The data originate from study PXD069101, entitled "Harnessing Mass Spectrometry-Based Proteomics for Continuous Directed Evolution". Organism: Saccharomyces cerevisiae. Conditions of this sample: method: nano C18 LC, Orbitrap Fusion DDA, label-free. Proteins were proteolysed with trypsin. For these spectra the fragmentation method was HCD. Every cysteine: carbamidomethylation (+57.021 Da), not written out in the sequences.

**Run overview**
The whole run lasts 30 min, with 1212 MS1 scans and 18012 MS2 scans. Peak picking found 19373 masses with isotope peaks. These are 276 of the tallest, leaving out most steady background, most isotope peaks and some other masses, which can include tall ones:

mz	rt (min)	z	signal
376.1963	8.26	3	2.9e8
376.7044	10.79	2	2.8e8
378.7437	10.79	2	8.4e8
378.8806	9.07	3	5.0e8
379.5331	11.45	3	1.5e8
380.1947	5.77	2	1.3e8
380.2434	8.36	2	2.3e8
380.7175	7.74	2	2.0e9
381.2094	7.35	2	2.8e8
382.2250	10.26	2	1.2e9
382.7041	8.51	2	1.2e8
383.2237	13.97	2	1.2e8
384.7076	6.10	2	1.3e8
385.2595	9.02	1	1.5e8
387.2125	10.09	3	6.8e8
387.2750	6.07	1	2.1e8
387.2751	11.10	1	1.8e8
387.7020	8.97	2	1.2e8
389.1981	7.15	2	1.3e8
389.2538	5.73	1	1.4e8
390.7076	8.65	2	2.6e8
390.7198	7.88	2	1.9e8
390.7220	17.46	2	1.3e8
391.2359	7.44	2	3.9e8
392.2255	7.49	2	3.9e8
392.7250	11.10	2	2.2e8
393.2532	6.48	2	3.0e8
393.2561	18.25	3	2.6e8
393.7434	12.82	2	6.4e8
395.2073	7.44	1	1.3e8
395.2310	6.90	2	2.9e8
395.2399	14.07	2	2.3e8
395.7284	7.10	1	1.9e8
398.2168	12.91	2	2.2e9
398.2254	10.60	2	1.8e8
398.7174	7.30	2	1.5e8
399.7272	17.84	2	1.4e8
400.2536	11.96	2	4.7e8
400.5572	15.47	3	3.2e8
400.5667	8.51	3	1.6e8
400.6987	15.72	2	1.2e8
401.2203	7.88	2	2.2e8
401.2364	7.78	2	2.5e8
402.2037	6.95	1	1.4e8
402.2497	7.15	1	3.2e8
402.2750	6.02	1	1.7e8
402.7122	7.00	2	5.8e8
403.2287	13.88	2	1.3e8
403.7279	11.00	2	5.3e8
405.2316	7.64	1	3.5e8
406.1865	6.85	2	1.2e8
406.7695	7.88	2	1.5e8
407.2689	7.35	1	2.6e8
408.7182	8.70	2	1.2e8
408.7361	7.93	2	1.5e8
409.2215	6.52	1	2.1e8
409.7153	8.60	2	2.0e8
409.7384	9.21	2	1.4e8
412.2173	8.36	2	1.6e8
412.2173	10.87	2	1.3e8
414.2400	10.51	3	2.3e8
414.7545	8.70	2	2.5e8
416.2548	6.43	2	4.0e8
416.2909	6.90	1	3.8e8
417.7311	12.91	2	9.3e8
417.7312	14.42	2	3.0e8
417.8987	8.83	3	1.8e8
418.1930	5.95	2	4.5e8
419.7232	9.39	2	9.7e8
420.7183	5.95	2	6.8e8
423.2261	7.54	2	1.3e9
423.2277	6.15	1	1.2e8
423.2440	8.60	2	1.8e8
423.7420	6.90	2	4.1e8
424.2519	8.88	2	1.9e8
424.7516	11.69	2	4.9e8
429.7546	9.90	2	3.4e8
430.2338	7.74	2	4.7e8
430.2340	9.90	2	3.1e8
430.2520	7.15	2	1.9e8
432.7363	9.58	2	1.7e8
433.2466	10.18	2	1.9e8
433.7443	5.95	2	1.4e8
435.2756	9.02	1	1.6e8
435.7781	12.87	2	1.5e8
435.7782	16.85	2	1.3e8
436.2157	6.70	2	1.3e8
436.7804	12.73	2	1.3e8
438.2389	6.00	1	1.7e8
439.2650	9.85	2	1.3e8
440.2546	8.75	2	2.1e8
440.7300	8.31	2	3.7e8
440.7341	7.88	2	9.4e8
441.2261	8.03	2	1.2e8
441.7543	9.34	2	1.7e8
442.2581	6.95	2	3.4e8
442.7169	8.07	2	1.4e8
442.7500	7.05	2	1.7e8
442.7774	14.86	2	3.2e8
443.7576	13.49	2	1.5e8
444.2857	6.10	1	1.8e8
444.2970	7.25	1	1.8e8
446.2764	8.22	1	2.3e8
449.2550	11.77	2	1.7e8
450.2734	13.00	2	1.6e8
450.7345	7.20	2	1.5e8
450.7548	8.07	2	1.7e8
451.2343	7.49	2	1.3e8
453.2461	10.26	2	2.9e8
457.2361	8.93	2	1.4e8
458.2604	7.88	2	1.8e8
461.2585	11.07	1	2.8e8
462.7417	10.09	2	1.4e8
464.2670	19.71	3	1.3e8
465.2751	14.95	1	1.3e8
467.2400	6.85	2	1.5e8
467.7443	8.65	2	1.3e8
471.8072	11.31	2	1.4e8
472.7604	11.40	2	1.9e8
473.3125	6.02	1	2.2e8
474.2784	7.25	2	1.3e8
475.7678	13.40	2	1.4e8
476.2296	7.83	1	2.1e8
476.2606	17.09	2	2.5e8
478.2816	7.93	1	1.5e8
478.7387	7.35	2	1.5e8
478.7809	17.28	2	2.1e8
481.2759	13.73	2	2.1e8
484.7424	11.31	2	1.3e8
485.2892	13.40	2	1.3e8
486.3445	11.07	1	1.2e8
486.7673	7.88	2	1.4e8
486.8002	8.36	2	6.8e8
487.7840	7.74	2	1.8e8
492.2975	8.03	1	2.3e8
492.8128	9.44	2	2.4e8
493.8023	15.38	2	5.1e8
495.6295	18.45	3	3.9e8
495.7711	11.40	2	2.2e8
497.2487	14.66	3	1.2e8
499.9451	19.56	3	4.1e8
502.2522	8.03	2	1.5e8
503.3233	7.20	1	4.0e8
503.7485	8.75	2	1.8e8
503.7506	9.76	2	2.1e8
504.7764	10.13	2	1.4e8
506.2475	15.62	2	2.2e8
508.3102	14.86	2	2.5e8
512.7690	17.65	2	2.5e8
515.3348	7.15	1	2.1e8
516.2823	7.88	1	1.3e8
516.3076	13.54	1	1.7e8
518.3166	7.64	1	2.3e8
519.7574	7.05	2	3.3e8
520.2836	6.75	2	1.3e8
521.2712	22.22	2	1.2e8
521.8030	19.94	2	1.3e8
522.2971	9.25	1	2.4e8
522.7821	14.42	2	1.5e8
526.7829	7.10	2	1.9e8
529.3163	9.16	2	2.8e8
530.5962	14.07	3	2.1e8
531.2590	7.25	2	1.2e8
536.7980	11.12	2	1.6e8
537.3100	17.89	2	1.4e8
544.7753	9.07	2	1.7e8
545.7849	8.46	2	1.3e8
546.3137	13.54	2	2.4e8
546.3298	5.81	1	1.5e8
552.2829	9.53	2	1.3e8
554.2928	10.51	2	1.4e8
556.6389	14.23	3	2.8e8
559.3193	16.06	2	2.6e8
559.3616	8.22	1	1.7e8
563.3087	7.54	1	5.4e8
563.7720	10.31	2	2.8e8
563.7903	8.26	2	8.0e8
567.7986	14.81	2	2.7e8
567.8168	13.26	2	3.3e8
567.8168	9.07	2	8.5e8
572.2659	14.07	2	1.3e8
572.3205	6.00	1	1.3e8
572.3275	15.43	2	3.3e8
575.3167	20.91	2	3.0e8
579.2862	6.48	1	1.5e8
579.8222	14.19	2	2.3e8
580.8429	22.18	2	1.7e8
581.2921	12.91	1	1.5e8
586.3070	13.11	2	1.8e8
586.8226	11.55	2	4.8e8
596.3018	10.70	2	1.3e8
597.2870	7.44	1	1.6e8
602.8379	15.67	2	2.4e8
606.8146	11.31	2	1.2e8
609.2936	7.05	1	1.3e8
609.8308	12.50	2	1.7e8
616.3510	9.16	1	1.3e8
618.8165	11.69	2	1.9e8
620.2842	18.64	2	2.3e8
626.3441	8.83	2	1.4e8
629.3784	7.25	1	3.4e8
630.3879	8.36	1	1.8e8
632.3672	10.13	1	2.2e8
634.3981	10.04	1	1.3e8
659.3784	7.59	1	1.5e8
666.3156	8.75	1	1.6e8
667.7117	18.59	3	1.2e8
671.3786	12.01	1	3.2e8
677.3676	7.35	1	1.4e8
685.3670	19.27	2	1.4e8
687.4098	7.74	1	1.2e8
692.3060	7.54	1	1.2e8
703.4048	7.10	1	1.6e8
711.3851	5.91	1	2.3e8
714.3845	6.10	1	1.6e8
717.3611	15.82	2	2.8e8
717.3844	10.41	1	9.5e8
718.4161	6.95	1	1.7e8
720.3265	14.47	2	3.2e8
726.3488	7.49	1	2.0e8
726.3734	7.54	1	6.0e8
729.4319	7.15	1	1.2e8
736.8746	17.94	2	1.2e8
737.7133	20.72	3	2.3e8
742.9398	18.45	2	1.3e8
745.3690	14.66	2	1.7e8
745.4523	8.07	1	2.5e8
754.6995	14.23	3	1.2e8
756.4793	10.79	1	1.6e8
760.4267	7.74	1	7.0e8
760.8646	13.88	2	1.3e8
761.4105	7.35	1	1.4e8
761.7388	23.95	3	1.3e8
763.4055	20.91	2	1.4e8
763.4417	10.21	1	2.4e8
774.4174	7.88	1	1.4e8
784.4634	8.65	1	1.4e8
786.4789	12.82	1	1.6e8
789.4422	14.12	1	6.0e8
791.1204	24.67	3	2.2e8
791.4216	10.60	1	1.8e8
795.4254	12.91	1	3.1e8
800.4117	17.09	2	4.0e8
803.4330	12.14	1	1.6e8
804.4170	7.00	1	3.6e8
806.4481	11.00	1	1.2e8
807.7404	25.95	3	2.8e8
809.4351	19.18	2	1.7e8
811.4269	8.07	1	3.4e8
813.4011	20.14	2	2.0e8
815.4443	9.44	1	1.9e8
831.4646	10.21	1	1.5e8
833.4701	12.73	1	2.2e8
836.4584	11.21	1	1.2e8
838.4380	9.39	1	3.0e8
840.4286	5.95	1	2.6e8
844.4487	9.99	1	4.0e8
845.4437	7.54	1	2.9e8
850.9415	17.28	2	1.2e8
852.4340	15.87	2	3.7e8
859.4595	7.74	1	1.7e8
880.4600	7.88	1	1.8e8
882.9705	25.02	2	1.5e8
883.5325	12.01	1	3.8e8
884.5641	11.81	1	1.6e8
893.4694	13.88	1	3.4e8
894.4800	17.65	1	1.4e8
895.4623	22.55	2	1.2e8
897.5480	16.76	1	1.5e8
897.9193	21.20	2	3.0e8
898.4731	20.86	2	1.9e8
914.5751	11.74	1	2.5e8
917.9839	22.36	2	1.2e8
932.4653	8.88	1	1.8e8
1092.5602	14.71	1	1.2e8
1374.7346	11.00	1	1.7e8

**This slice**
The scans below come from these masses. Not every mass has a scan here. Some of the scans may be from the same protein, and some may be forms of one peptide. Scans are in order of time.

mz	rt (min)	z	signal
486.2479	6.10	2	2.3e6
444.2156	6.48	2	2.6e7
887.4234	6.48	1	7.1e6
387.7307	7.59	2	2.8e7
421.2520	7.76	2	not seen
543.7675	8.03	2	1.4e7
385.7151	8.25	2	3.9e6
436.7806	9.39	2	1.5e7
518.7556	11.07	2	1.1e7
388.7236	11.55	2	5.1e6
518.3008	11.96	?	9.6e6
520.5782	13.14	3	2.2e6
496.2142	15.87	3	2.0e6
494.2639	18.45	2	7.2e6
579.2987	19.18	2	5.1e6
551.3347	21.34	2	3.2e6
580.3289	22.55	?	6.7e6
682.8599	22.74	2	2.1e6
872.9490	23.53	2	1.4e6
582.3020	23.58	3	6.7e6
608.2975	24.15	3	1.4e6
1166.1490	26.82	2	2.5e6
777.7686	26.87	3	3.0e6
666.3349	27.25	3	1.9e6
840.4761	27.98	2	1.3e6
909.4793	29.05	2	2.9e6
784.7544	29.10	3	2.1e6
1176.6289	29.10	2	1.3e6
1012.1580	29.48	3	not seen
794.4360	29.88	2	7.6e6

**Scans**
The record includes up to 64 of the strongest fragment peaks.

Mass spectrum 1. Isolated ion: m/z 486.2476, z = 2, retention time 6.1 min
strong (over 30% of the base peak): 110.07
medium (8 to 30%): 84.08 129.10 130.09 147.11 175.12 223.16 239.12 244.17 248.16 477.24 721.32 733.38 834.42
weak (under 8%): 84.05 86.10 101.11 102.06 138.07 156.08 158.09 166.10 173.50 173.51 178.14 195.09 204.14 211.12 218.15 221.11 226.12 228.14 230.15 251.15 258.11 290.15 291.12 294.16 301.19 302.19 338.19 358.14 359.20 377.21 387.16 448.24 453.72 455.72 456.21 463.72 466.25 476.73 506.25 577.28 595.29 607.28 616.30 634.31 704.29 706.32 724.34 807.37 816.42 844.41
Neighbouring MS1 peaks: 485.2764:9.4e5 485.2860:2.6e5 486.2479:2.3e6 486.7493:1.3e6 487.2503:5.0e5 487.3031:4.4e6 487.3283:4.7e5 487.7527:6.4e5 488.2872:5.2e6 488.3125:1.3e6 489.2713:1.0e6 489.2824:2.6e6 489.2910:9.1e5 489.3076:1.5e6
Fragment ions:
immonium H	110.07
prec-H2O²⁺	477.24
y(1)-H2O	129.10
y(2)	248.16
y(1)	147.11
y(7)	834.42
b(2)	239.12
immonium K-NH3	84.08
y(6)	733.38
y(1)-NH3	130.09
b(6)-H2O	706.32
b(5)	595.29
b(6)	724.34
immonium E	102.06
y(3)-H2O	359.20
y(4)	506.25
y(2)-H2O	230.15
a(2)	211.12
y(5)	634.31
y(3)	377.21
b(4)	466.25
b(5)-H2O	577.28
internal QE	258.11
immonium E-H2O	84.05
b(3)	338.19
internal QEE	387.16
b(4)-H2O	448.24
b(7)-H2O	807.37
b(2)-H2O	221.11
immonium K	101.11
internal VQ	228.14
y(7)-H2O	816.42
y(5)-H2O	616.30
Putative IDs:
1. HTVQEETK: very high, 99%
From: Heat shock protein homolog SSE2 (SSE2, P32590)

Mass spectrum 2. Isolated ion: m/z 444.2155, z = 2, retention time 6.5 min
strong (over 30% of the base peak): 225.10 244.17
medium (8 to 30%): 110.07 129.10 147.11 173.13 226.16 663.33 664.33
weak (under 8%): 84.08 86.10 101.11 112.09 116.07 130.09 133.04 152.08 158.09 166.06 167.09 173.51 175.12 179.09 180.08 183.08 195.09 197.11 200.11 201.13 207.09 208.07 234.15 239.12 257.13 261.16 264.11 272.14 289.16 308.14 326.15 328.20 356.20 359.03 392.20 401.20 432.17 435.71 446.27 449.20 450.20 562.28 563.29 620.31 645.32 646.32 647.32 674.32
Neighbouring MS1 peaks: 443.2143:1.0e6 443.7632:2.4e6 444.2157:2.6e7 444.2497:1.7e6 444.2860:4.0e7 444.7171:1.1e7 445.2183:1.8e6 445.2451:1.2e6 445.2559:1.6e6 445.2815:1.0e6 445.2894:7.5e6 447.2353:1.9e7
Fragment ions:
b(2)	225.10
immonium H	110.07
y(5)	663.33
a(2)	197.11
y(1)	175.12
y(4)	562.28
immonium L/I	86.10
b(2)-H2O	207.09
b(3)	326.15
y(3)	449.20
immonium C(cam)	133.04
y(3)-NH3	432.17
y(2)-NH3	272.14
y(2)	289.16
y(1)-NH3	158.09
y(5)-H2O	645.32
b(3)-H2O	308.14
immonium R-NH3	112.09
Putative IDs:
1. SHTLCNR: very high, 99%
From: Large ribosomal subunit protein eL37A (RPL37A, P49166) (or a close relative)

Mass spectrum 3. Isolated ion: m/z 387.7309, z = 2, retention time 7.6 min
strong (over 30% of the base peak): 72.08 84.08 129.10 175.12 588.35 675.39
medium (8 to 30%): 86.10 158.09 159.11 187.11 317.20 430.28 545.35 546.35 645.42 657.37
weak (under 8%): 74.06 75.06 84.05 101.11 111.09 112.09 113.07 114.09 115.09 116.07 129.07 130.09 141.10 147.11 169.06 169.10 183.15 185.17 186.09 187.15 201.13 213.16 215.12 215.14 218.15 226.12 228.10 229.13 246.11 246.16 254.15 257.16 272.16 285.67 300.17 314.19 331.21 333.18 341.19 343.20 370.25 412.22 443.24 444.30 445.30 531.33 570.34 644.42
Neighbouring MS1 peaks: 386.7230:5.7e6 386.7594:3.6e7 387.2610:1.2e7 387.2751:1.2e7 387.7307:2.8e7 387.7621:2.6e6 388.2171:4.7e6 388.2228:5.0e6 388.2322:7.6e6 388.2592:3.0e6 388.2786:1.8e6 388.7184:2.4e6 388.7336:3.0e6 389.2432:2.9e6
Fragment ions:
immonium V	72.08
y(7)	675.39
y(6)	588.35
y(1)	175.12
a(2)	159.11
immonium L/I	86.10
y(3)	317.20
y(4)	430.28
b(2)	187.11
y(1)-NH3	158.09
y(7)-H2O	657.37
internal TL-CO	187.15
y(3)-NH3	300.17
internal TL	215.14
y(5)	531.33
internal GTL-H2O	254.15
y(2)-NH3	229.13
internal SGT	246.11
y(5)-H2O²⁺	257.16
y(2)	246.16
b(3)-H2O	226.12
y(6)-H2O²⁺	285.67
y(6)-H2O	570.34
immonium R-NH3	112.09
immonium T	74.06
internal SGT-H2O	228.10
internal GTLA	343.20
b(2)-H2O	169.10
internal GTL	272.16
Putative IDs:
1. VSGTLAAR: very high, 99%
From: Acetolactate synthase small subunit, mitochondrial (ILV6, P25605)
Probable co-eluting peptide: KVTIVGR/2 at m/z 386.76, with y(3) 331.21, y(4) 444.30, y(5) 545.35, y(6) 644.42

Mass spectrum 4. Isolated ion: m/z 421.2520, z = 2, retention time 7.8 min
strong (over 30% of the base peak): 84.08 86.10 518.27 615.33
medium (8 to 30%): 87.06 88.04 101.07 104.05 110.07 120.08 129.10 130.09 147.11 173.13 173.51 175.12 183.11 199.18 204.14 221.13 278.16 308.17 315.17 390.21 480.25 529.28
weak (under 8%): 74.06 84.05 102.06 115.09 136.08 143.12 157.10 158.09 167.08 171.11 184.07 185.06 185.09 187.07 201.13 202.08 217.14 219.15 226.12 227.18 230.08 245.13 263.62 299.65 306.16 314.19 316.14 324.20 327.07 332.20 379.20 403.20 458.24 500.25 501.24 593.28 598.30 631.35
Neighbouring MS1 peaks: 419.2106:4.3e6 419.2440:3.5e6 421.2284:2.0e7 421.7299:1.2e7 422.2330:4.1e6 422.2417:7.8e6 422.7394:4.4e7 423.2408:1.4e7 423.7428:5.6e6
Fragment ions:
immonium L/I	86.10
y(5)	615.33
y(5)²⁺	308.17
y(1)	175.12
a(2)	199.18
immonium Q	101.07
y(3)	390.21
immonium Q-NH3	84.05
internal PQ	226.12
y(5)-NH3²⁺	299.65
y(4)-NH3	501.24
b(2)	227.18
y(1)-NH3	158.09
y(5)-NH3	598.30
Putative IDs:
1. ILPQQSR: high, 85%
From: 26S proteasome regulatory subunit RPN2 (RPN2, P32565)

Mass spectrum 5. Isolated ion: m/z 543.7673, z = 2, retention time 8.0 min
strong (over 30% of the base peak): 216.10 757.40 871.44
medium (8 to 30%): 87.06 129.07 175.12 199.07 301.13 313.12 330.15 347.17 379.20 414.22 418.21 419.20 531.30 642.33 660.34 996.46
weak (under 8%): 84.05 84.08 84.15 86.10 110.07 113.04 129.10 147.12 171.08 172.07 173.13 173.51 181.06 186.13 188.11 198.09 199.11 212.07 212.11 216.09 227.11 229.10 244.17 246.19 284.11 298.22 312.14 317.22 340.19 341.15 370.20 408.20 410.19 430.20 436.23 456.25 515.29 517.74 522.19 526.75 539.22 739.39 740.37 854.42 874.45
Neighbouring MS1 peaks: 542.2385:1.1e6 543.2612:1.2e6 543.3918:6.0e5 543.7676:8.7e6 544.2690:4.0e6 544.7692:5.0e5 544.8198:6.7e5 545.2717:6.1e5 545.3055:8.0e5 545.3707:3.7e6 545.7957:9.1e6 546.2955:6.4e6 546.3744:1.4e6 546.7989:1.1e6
Fragment ions:
y(7)	757.40
b(2)	216.10
y(8)	871.44
y(5)	531.30
y(4)	418.21
y(7)²⁺	379.20
y(1)	175.12
y(6)	660.34
y(3)	347.17
b(3)	330.15
internal AG	129.07
immonium N	87.06
b(2)-NH3	199.07
y(6)-H2O	642.33
b(3)-NH3	313.12
internal PE	227.11
immonium L/I	86.10
a(2)	188.11
b(2)-H2O	198.09
internal NN	229.10
y(8)²⁺	436.23
y(8)-NH3	854.42
internal PE-CO	199.11
y(7)-H2O²⁺	370.20
b(7)	740.37
immonium E-H2O	84.05
internal PEL	340.19
y(7)-H2O	739.39
internal NP	212.11
b(3)-H2O	312.14
b(5)-NH3	539.22
internal NPE	341.15
Putative IDs:
1. TNNPELAGDR: very high, 99%
From: Eukaryotic translation initiation factor 2 subunit beta (SUI3, P09064)

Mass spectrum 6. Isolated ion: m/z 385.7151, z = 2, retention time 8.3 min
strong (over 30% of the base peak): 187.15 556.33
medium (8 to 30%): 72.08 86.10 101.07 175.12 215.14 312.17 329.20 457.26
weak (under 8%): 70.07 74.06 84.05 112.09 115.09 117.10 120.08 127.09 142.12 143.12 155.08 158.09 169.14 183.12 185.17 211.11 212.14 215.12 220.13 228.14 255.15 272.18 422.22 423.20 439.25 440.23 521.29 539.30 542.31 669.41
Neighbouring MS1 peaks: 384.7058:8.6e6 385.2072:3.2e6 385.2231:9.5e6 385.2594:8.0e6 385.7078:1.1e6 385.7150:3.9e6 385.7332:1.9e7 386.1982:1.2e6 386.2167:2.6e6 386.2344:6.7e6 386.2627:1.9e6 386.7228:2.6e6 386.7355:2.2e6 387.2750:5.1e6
Fragment ions:
immonium L/I	86.10
immonium V	72.08
y(1)	175.12
immonium P	70.07
y(1)-NH3	158.09
y(2)-NH3	215.12
immonium R-NH3	112.09
b(2)-H2O	211.11
y(5)	542.31
Putative IDs:
1. LDPNVGR: high, 90%
From: Multiprotein-bridging factor 1 (MBF1, O14467)

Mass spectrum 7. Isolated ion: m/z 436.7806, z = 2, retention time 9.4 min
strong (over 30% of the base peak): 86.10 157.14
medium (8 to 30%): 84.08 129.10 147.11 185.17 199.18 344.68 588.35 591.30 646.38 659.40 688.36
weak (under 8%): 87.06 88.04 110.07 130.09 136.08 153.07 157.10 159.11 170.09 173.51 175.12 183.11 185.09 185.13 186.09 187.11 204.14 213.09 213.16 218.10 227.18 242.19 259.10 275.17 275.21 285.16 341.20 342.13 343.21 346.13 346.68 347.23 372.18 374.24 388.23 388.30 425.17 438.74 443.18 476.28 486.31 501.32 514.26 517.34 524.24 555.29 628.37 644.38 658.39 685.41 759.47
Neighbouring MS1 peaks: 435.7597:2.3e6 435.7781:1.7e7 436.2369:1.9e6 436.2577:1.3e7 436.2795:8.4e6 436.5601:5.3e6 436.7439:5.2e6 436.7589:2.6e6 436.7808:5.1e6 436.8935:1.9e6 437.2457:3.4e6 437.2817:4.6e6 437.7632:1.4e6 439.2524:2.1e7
Fragment ions:
immonium L/I	86.10
y(1)-H2O	129.10
a(2)	199.18
y(1)	147.11
immonium K-NH3	84.08
y(5)	646.38
y(1)-NH3	130.09
y(6)	759.47
internal LEE	372.18
y(2)	275.21
y(3)	388.30
b(2)	227.18
y(5)-H2O	628.37
y(4)	517.34
Putative IDs:
1. LLEEIKK: very high, 99%
From: Nucleolar protein 58 (NOP58, Q12499)
Probable co-eluting peptide: ALPDETVK/2 at m/z 436.74, with b(2) 185.13, y(3) 347.23, y(4) 476.28, y(5) 591.30, y(6) 688.36

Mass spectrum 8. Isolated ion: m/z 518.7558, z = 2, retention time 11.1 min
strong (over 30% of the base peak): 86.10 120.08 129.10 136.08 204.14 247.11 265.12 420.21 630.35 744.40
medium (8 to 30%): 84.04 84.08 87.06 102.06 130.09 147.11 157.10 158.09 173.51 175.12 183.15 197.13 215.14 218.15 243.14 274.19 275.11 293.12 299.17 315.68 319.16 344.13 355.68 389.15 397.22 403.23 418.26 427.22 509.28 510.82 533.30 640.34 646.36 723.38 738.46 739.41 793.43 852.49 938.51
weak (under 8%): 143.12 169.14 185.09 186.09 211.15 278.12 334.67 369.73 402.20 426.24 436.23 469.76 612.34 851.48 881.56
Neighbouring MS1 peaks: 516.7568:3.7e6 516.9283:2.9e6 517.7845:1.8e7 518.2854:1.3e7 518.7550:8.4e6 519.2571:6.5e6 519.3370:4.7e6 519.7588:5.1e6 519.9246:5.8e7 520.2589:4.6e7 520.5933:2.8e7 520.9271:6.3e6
Fragment ions:
y(6)	630.35
a(2)	265.12
y(1)-H2O	129.10
immonium L/I	86.10
y(4)	420.21
immonium Y	136.08
y(2)	204.14
y(7)	744.40
b(3)-H2O	389.15
y(6)²⁺	315.68
internal IT	215.14
y(1)	147.11
immonium K-NH3	84.08
immonium N	87.06
b(2)-H2O	275.11
y(3)	319.16
y(5)	533.30
internal PITD	427.22
internal PI-CO	183.15
internal IT-H2O	197.13
a(1)	102.06
b(2)	293.12
immonium E-H2O	84.04
y(1)-NH3	130.09
internal YN	278.12
y(6)-H2O	612.34
internal PI	211.15
y(4)-H2O	402.20
internal NPIT	426.24
Putative IDs:
1. EYNPITDGK: very high, 99%
From: ATPase GET3 (GET3, Q12154)

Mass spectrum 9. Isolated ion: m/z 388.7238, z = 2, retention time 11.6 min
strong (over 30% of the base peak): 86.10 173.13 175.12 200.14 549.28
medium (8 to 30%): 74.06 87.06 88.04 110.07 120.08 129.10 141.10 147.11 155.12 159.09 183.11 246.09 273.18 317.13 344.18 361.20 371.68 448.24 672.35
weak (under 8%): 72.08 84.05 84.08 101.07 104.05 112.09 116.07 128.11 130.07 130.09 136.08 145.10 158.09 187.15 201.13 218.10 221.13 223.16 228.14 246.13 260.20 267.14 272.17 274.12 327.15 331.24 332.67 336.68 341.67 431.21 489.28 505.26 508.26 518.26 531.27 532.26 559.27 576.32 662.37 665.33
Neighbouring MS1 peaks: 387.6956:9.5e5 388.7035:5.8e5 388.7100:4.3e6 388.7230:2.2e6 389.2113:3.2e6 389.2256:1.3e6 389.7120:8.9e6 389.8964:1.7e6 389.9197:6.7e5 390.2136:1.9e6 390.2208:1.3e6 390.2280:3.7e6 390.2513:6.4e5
Fragment ions:
immonium L/I	86.10
a(2)	173.13
b(2)-H2O	183.11
immonium N	87.06
y(1)-H2O	129.10
internal NMA	317.13
y(1)	147.11
immonium K-NH3	84.08
y(5)	576.32
y(2)	260.20
immonium M	104.05
b(2)	201.13
y(1)-NH3	130.09
y(3)	331.24
Putative IDs:
1. SINMALK: high, 95%
From: Trehalose-phosphatase (TPS2, P31688)

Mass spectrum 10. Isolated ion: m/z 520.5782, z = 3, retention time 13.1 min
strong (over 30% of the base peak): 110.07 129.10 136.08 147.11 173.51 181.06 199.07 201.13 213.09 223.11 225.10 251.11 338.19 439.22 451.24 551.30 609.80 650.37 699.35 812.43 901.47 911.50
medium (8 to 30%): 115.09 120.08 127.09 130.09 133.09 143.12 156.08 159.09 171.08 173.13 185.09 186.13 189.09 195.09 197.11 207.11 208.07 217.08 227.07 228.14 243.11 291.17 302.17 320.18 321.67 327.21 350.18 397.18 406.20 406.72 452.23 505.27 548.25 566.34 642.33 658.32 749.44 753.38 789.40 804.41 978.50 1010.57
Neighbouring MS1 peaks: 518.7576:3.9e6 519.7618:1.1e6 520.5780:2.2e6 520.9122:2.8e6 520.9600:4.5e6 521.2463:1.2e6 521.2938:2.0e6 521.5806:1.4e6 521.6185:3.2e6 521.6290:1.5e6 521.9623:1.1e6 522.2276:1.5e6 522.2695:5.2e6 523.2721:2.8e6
Fragment ions:
y(11)³⁺	439.22
y(7)	901.47
y(7)²⁺	451.24
y(1)-H2O	129.10
y(1)	147.11
y(10)²⁺	609.80
y(6)	804.41
y(1)-NH3	130.09
y(11)²⁺	658.32
b(2)-H2O	227.07
a(2)	217.08
immonium W	159.09
Putative IDs:
1. EDPDTTPPKDMWK: high, 90%
From: Argininosuccinate synthase (ARG1, P22768)

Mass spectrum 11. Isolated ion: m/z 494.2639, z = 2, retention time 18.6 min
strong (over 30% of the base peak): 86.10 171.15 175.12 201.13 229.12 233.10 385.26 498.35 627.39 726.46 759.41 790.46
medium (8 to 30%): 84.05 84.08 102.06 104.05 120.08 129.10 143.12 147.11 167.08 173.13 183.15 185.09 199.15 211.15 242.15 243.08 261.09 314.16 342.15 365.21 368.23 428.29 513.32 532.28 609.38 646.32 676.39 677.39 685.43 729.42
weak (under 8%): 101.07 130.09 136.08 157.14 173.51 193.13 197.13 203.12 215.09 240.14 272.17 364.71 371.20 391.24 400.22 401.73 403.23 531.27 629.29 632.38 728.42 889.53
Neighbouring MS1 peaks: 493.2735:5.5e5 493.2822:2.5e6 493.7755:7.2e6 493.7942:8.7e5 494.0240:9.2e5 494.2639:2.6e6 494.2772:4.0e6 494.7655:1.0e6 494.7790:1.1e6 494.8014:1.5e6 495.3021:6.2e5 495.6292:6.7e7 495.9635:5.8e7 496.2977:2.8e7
Fragment ions:
immonium L/I	86.10
a(2)	201.13
b(2)	229.12
y(6)	759.41
y(1)	175.12
y(5)	646.32
immonium E-H2O	84.05
immonium E	102.06
y(4)	532.28
y(3)	403.23
y(5)-NH3	629.29
Putative IDs:
1. DILNEIDR: very high, 99%
From: T-complex protein 1 subunit gamma (CCT3, P39077)

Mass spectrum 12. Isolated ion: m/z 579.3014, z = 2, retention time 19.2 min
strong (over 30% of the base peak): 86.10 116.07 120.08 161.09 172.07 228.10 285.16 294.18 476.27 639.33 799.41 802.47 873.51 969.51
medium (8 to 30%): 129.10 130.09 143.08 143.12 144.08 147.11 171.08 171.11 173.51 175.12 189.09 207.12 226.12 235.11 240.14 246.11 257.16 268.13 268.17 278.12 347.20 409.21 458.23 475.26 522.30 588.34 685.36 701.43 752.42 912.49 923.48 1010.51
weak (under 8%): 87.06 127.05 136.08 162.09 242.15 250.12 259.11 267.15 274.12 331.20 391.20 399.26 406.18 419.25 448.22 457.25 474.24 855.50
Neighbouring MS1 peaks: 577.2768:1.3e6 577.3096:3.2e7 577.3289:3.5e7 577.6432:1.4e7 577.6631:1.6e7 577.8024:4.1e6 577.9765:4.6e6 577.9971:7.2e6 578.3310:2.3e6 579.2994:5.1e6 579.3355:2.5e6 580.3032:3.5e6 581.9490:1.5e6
Fragment ions:
internal GLN	285.16
immonium F	120.08
immonium L/I	86.10
y(2)	294.18
y(8)	969.51
a(2)	161.09
b(3)-H2O	228.10
y(6)	799.41
y(3)	409.21
b(2)	189.09
y(1)	147.11
y(1)-H2O	129.10
y(5)	685.36
y(4)	522.30
b(2)-H2O	171.08
b(3)	246.11
y(1)-NH3	130.09
y(7)	912.49
immonium Y	136.08
y(3)-H2O	391.20
internal GLNY	448.22
immonium N	87.06
Putative IDs:
1. STGLNYIDFK: very high, 99%
From: Imidazole glycerol phosphate synthase hisHF (HIS7, P33734)

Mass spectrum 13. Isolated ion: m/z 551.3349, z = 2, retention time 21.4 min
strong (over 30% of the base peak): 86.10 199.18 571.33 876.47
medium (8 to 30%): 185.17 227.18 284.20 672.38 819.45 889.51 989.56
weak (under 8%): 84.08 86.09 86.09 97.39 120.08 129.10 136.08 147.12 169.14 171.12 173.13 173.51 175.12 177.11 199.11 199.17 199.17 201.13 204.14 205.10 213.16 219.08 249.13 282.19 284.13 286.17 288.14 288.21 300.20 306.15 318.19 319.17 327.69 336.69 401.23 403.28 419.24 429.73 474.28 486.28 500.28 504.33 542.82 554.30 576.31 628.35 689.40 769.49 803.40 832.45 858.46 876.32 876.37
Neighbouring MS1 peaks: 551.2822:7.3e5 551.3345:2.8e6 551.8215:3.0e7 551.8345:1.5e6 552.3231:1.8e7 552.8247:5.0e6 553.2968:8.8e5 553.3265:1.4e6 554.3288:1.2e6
Fragment ions:
immonium L/I	86.10
a(2)	185.17
y(9)	889.51
y(6)	576.31
b(2)	213.16
y(7)	689.40
y(1)-H2O	129.10
y(3)	319.17
y(1)	147.12
b(3)-H2O	282.19
y(2)	204.14
b(3)	300.20
immonium K-NH3	84.08
prec-NH3²⁺	542.82
Putative IDs:
1. VISLLGSIDGK: very high, 99%
From: Inactive diphosphatase DCS2 (DCS2, Q12123)

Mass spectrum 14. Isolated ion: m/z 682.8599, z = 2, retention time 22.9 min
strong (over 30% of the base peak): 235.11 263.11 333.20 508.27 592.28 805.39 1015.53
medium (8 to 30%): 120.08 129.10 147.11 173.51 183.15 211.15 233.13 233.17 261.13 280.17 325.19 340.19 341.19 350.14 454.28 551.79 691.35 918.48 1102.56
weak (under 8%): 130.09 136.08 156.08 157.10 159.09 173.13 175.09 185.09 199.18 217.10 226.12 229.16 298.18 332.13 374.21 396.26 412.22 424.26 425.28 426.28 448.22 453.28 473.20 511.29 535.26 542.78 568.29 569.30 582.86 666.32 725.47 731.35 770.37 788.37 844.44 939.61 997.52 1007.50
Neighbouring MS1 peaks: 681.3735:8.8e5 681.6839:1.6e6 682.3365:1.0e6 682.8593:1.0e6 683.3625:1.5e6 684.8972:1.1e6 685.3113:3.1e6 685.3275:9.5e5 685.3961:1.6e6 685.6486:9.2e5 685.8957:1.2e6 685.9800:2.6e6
Fragment ions: no ion series assigned
Putative IDs: none found

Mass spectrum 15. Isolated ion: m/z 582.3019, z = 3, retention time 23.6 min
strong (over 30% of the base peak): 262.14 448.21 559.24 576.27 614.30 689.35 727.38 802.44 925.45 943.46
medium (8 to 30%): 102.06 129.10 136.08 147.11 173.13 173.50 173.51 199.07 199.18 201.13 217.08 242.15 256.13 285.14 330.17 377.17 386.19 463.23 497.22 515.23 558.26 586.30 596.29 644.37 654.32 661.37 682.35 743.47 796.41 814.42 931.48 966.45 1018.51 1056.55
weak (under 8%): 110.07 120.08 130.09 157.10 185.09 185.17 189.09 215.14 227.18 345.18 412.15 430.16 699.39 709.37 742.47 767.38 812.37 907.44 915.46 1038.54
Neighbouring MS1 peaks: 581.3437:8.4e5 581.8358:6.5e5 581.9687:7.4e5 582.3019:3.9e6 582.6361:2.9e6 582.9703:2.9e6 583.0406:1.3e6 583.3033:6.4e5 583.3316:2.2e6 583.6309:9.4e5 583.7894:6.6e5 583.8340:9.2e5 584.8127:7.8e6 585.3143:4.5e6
Fragment ions:
y(6)	689.35
y(5)	576.27
b(5)	614.30
y(4)	448.21
b(8)	943.46
y(5)-NH3	559.24
y(2)	262.14
b(8)-H2O	925.45
y(7)	802.44
b(6)	727.38
b(7)-H2O	796.41
b(2)	285.14
b(9)	1056.55
b(4)	515.23
y(5)-H2O	558.26
y(9)	1018.51
y(3)	377.17
y(1)-H2O	129.10
internal SE	217.08
y(1)	147.11
immonium E	102.06
internal LS-CO	173.13
internal LL-CO	199.18
internal LS	201.13
b(5)-H2O	596.29
internal LQ	242.15
y(8)	931.48
internal TEV	330.17
b(7)	814.42
a(5)	586.30
internal SE-H2O	199.07
b(3)	386.19
b(4)-H2O	497.22
b(8)-H2O²⁺	463.23
immonium F	120.08
y(3)²⁺	189.09
y(1)-NH3	130.09
b(6)-H2O	709.37
internal QADD	430.16
y(6)²⁺	345.18
internal LL	227.18
immonium H	110.07
a(8)	915.46
b(9)-H2O	1038.54
a(6)	699.39
Putative IDs:
1. FHTEVLSELLQADDK: very high, 99%
From: Eukaryotic peptide chain release factor subunit 1 (SUP45, P12385)

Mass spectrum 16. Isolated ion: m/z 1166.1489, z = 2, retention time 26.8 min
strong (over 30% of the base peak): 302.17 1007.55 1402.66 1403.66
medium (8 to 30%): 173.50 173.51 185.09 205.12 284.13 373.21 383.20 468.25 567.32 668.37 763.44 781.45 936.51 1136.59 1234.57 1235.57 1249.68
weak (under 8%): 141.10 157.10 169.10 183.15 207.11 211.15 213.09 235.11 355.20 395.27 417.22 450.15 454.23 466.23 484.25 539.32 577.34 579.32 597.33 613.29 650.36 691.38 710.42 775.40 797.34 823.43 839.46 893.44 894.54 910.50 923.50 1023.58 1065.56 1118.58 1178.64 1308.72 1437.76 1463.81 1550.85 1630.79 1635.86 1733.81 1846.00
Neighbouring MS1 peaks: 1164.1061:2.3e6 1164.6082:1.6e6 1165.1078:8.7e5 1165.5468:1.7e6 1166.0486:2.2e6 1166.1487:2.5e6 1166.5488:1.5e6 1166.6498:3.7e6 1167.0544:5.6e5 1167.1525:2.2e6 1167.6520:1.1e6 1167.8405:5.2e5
Fragment ions:
y(3)	302.17
y(4)	373.21
internal PDAV	383.20
internal PDA	284.13
y(9)-H2O	936.51
b(6)	567.32
y(2)	205.12
b(8)-H2O	763.44
b(7)	668.37
b(8)	781.45
b(5)	468.25
y(4)-H2O	355.20
b(15)	1635.86
b(7)-H2O	650.36
y(11)-H2O²⁺	597.33
internal EPKE	484.25
internal PKEEE	613.29
y(12)	1308.72
b(17)	1846.00
y(10)-H2O	1065.56
b(9)	894.54
a(6)	539.32
y(14)	1550.85
internal PILA	395.27
b(10)	1023.58
b(17)²⁺	923.50
y(13)	1437.76
Putative IDs:
1. ALPDAVTIIEPKEEEPILAPSV: very high, 99%
From: Small ribosomal subunit protein uS3 (RPS3, P05750)

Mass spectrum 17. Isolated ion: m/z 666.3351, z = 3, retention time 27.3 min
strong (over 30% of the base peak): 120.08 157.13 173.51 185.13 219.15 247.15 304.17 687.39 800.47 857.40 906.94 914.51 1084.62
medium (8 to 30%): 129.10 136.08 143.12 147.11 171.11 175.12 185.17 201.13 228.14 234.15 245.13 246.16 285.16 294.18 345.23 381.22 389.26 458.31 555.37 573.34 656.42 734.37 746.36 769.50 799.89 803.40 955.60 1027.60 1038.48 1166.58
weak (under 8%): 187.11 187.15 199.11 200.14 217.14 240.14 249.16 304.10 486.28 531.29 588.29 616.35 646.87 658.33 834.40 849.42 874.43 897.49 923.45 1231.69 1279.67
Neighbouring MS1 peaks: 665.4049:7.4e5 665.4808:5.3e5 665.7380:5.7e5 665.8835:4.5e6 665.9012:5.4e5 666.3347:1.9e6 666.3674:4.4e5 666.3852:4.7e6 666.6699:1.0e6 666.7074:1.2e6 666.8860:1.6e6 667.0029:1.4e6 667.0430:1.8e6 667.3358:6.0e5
Fragment ions:
a(2)	157.13
immonium F	120.08
y(16)²⁺	906.94
b(2)	185.13
y(15)²⁺	857.40
y(14)²⁺	799.89
y(1)-H2O	129.10
y(3)	381.22
y(9)	1038.48
y(10)	1166.58
y(1)	147.11
y(2)	234.15
y(13)²⁺	734.37
internal DMG	304.10
y(11)	1279.67
y(8)	923.45
Putative IDs:
1. ALVDMGMLKDDANEIFSK: very high, 99%
From: Saccharopine dehydrogenase [NADP(+), L-glutamate-forming] (LYS9, P38999)

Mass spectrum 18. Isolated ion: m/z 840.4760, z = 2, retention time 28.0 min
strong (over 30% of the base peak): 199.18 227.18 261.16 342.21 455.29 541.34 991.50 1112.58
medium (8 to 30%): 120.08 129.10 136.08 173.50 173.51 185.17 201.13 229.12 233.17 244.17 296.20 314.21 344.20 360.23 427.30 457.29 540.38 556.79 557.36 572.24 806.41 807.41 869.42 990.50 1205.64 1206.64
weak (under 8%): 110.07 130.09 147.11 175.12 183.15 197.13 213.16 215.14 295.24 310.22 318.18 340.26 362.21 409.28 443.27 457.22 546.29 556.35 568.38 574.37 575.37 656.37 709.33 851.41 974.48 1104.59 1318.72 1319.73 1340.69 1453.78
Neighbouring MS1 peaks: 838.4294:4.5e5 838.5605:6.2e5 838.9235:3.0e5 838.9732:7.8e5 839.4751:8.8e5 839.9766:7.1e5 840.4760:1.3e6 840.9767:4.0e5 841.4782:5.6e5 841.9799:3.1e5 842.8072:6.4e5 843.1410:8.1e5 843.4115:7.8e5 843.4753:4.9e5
Fragment ions:
y(10)	1112.58
b(4)	455.29
b(2)	227.18
y(5)	541.34
internal ILD	342.21
a(2)	199.18
y(10)²⁺	556.79
y(2)	244.17
a(5)	540.38
internal PMVED	572.24
y(1)-H2O	129.10
a(4)	427.30
y(1)	147.11
y(12)	1340.69
y(13)	1453.78
b(3)	340.26
y(6)	656.37
y(1)-NH3	130.09
b(5)	568.38
internal DIPM	457.22
Putative IDs:
1. LILDIPMVEDPSLPK: very high, 99%
From: mRNA-capping enzyme subunit alpha (CEG1, Q01159)

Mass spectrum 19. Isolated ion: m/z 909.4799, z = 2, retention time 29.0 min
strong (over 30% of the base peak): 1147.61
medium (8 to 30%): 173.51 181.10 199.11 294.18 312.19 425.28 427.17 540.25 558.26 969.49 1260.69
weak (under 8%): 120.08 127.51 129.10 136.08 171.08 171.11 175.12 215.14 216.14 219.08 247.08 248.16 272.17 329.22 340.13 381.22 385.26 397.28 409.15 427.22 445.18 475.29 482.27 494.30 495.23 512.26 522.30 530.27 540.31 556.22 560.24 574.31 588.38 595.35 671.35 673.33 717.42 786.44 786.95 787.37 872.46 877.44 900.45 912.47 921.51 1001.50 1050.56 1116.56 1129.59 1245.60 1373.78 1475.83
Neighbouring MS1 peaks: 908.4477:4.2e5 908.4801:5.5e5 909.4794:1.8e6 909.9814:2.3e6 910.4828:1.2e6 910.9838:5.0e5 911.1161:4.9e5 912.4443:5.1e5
Fragment ions:
y(11)	1147.61
internal PTL	312.19
y(12)	1260.69
b(4)-H2O	427.17
internal PTL-H2O	294.18
b(5)-H2O	540.25
internal PT-H2O	181.10
internal PTLL	425.28
b(5)	558.26
internal PT	199.11
b(6)	671.35
y(9)	921.51
y(5)	475.29
y(6)	588.38
y(15)²⁺ iso1	786.95
b(4)	445.18
y(11)²⁺	574.31
internal LG	171.11
internal PEGFEL	673.33
y(15)²⁺	786.44
b(2)	247.08
y(13)	1373.78
a(2)	219.08
immonium F	120.08
y(10)	1050.56
y(11)-H2O	1129.59
a(5)	530.27
y(2)	248.16
y(7)	717.42
internal PEGFE	560.24
y(1)-H2O	129.10
internal TL	215.14
Putative IDs:
1. DMPTLLPEGFELGGITK: very high, 99%
From: Porphobilinogen deaminase (HEM3, P28789)

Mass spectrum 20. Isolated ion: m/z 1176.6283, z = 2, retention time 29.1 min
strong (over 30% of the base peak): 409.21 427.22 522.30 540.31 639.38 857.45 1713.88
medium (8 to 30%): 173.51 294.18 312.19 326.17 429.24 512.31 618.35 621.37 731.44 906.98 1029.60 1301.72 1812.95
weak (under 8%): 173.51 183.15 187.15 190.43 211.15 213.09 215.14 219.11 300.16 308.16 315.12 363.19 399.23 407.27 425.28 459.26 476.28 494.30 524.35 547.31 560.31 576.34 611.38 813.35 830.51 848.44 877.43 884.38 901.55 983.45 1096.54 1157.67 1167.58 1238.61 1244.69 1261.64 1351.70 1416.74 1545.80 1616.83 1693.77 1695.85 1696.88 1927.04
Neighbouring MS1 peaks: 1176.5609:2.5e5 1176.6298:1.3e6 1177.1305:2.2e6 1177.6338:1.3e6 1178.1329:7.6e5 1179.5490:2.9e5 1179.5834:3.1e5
Fragment ions:
y(19)	1713.88
b(5)-H2O	522.30
b(4)-H2O	409.21
b(6)	639.38
b(4)	427.22
y(19)²⁺	857.45
b(5)	540.31
b(3)	326.17
b(6)-H2O	621.37
y(20)	1812.95
y(15)	1301.72
internal PIT-H2O	294.18
y(6)	618.35
y(20)²⁺	906.98
y(7)	731.44
y(11)	1029.60
internal PIT	312.19
a(5)	512.31
internal IT	215.14
y(5)	547.31
internal PITI	425.28
y(16)	1416.74
b(2)	213.09
internal PI-CO	183.15
internal PI	211.15
y(13)	1157.67
a(4)	399.23
y(8)	830.51
a(6)	611.38
y(19)-H2O²⁺	848.44
y(3)	363.19
y(18)	1616.83
b(3)-H2O	308.16
y(9)	901.55
y(4)	476.28
internal PITIV	524.35
y(17)	1545.80
y(14)	1244.69
internal IT-CO	187.15
Putative IDs:
1. DPITIVPAEDGSGAGAAVIAALSEK: very high, 99%
From: Hexokinase-1 (HXK1, P04806)

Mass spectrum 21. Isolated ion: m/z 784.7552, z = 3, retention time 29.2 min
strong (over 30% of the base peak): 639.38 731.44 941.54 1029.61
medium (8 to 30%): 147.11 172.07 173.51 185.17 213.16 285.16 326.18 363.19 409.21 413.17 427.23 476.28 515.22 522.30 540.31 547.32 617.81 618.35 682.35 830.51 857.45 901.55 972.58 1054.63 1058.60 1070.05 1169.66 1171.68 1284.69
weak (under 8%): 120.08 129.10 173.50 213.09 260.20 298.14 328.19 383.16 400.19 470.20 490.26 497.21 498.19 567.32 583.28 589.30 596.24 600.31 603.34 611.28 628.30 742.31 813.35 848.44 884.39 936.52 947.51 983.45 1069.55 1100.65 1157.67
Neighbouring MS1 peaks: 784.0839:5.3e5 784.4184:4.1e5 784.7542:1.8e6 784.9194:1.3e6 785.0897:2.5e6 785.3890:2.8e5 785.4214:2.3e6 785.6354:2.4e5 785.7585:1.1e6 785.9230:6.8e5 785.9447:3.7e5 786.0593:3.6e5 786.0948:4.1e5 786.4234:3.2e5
Same neutral mass as scan 20, in a different charge state and at about the same time. The peaks in common include that scan's y(5), y(6), y(7), y(8), y(9), y(11), y(13) and y(19)²⁺.
Fragment ions:
b(6)	639.38
y(7)	731.44
y(11)	1029.61
b(5)-H2O	522.30
y(9)	901.55
y(8)	830.51
y(6)	618.35
internal IV-CO	185.17
b(5)	540.31
y(3)	363.19
b(4)-H2O	409.21
y(5)	547.32
b(4)	427.23
y(19)²⁺	857.45
y(10)	972.58
y(4)	476.28
internal PAED	413.17
b(3)	326.18
internal IV	213.16
y(1)	147.11
internal PAEDG	470.20
y(13)	1157.67
internal PAE	298.14
y(12)	1100.65
y(19)-H2O²⁺	848.44
b(2)	213.09
b(9)	936.52
y(1)-H2O	129.10
Putative IDs:
1. DPITIVPAEDGSGAGAAVIAALSEK: very high, 99%
From: Hexokinase-1 (HXK1, P04806)

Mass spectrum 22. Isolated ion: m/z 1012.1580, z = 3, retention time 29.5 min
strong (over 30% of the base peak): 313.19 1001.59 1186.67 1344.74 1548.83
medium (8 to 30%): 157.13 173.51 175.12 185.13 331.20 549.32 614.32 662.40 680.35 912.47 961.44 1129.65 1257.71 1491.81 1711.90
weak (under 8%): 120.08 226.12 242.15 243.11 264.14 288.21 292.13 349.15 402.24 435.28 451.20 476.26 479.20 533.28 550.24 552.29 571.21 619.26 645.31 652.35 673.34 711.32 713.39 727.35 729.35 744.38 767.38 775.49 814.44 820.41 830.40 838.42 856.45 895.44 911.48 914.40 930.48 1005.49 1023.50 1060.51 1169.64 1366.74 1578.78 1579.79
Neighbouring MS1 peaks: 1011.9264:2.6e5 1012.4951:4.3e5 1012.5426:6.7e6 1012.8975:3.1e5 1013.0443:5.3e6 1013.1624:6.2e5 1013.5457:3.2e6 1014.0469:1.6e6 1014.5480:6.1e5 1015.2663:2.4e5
Fragment ions:
y(3)-H2O	313.19
y(6)	614.32
y(9)	961.44
y(3)	331.20
b(9)-H2O	912.47
immonium F	120.08
y(10)	1060.51
y(8)	830.40
y(4)	402.24
y(7)	729.35
b(9)	930.48
Putative IDs:
1. SVPQANAYVPQDDDLFTLVMTDPDAPSK: high, 90%
From: Carboxypeptidase Y inhibitor (TFS1, P14306)

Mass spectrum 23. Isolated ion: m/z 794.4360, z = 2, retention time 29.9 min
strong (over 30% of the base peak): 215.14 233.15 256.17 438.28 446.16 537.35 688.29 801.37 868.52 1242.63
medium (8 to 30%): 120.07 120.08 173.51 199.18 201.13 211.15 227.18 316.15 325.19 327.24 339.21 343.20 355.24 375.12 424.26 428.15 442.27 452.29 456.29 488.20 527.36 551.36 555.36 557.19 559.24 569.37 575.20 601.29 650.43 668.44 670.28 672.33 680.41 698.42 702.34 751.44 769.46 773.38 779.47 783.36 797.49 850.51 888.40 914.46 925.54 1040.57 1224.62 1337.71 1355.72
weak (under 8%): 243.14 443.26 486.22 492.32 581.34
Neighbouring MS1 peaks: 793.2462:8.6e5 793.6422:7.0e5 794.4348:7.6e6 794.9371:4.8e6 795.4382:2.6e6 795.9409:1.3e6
Fragment ions:
b(13)	1242.63
y(2)	233.15
b(3)	256.17
b(6)-H2O	537.35
y(2)-H2O	215.14
b(9)	868.52
b(6)	555.36
b(8)	797.49
b(4)	355.24
b(13)-H2O	1224.62
a(4)	327.24
b(7)	668.44
b(11)	1040.57
internal GDSD	375.12
b(7)-H2O	650.43
y(1)	120.07
b(8)-H2O	779.47
b(5)-H2O	424.26
y(8)-H2O	773.38
b(14)	1355.72
b(5)	442.27
b(10)	925.54
b(9)-H2O	850.51
internal SI	201.13
internal GVVS	343.20
internal SDI	316.15
a(6)	527.36
y(7)-H2O	702.34
internal IL-CO	199.18
b(14)-H2O	1337.71
internal IL	227.18
y(4)-H2O	443.26
internal LE	243.14
Putative IDs:
1. VGVVSILEAGDSDILT: very high, 99%
From: Large ribosomal subunit protein eL30 (RPL30, P14120)

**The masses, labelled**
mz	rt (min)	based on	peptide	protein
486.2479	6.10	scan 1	HTVQEETK	SSE2
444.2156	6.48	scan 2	SHTLCNR	RPL37A (or a close relative)
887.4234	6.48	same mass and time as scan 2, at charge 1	SHTLCNR	RPL37A (or a close relative)
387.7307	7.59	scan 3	VSGTLAAR	ILV6
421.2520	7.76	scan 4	ILPQQSR	RPN2
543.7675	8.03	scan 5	TNNPELAGDR	SUI3
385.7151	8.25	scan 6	LDPNVGR	MBF1
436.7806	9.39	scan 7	LLEEIKK	NOP58
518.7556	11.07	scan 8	EYNPITDGK	GET3
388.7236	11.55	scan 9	SINMALK	TPS2
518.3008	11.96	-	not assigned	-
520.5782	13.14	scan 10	EDPDTTPPKDMWK	ARG1
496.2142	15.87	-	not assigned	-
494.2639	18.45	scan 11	DILNEIDR	CCT3
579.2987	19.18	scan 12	STGLNYIDFK	HIS7
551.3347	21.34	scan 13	VISLLGSIDGK	DCS2
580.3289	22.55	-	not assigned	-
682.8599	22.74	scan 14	not assigned	-
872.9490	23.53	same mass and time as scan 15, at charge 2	FHTEVLSELLQADDK	SUP45
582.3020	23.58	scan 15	FHTEVLSELLQADDK	SUP45
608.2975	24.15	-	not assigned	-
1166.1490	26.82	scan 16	ALPDAVTIIEPKEEEPILAPSV	RPS3
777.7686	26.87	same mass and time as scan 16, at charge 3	ALPDAVTIIEPKEEEPILAPSV	RPS3
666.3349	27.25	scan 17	ALVDMGMLKDDANEIFSK	LYS9
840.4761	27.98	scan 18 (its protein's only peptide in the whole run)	LILDIPMVEDPSLPK	CEG1 (rests on one peptide)
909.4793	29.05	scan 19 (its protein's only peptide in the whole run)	DMPTLLPEGFELGGITK	HEM3 (rests on one peptide)
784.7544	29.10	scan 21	DPITIVPAEDGSGAGAAVIAALSEK	HXK1
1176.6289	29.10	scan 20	DPITIVPAEDGSGAGAAVIAALSEK	HXK1
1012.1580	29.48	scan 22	SVPQANAYVPQDDDLFTLVMTDPDAPSK	TFS1
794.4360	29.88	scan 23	VGVVSILEAGDSDILT	RPL30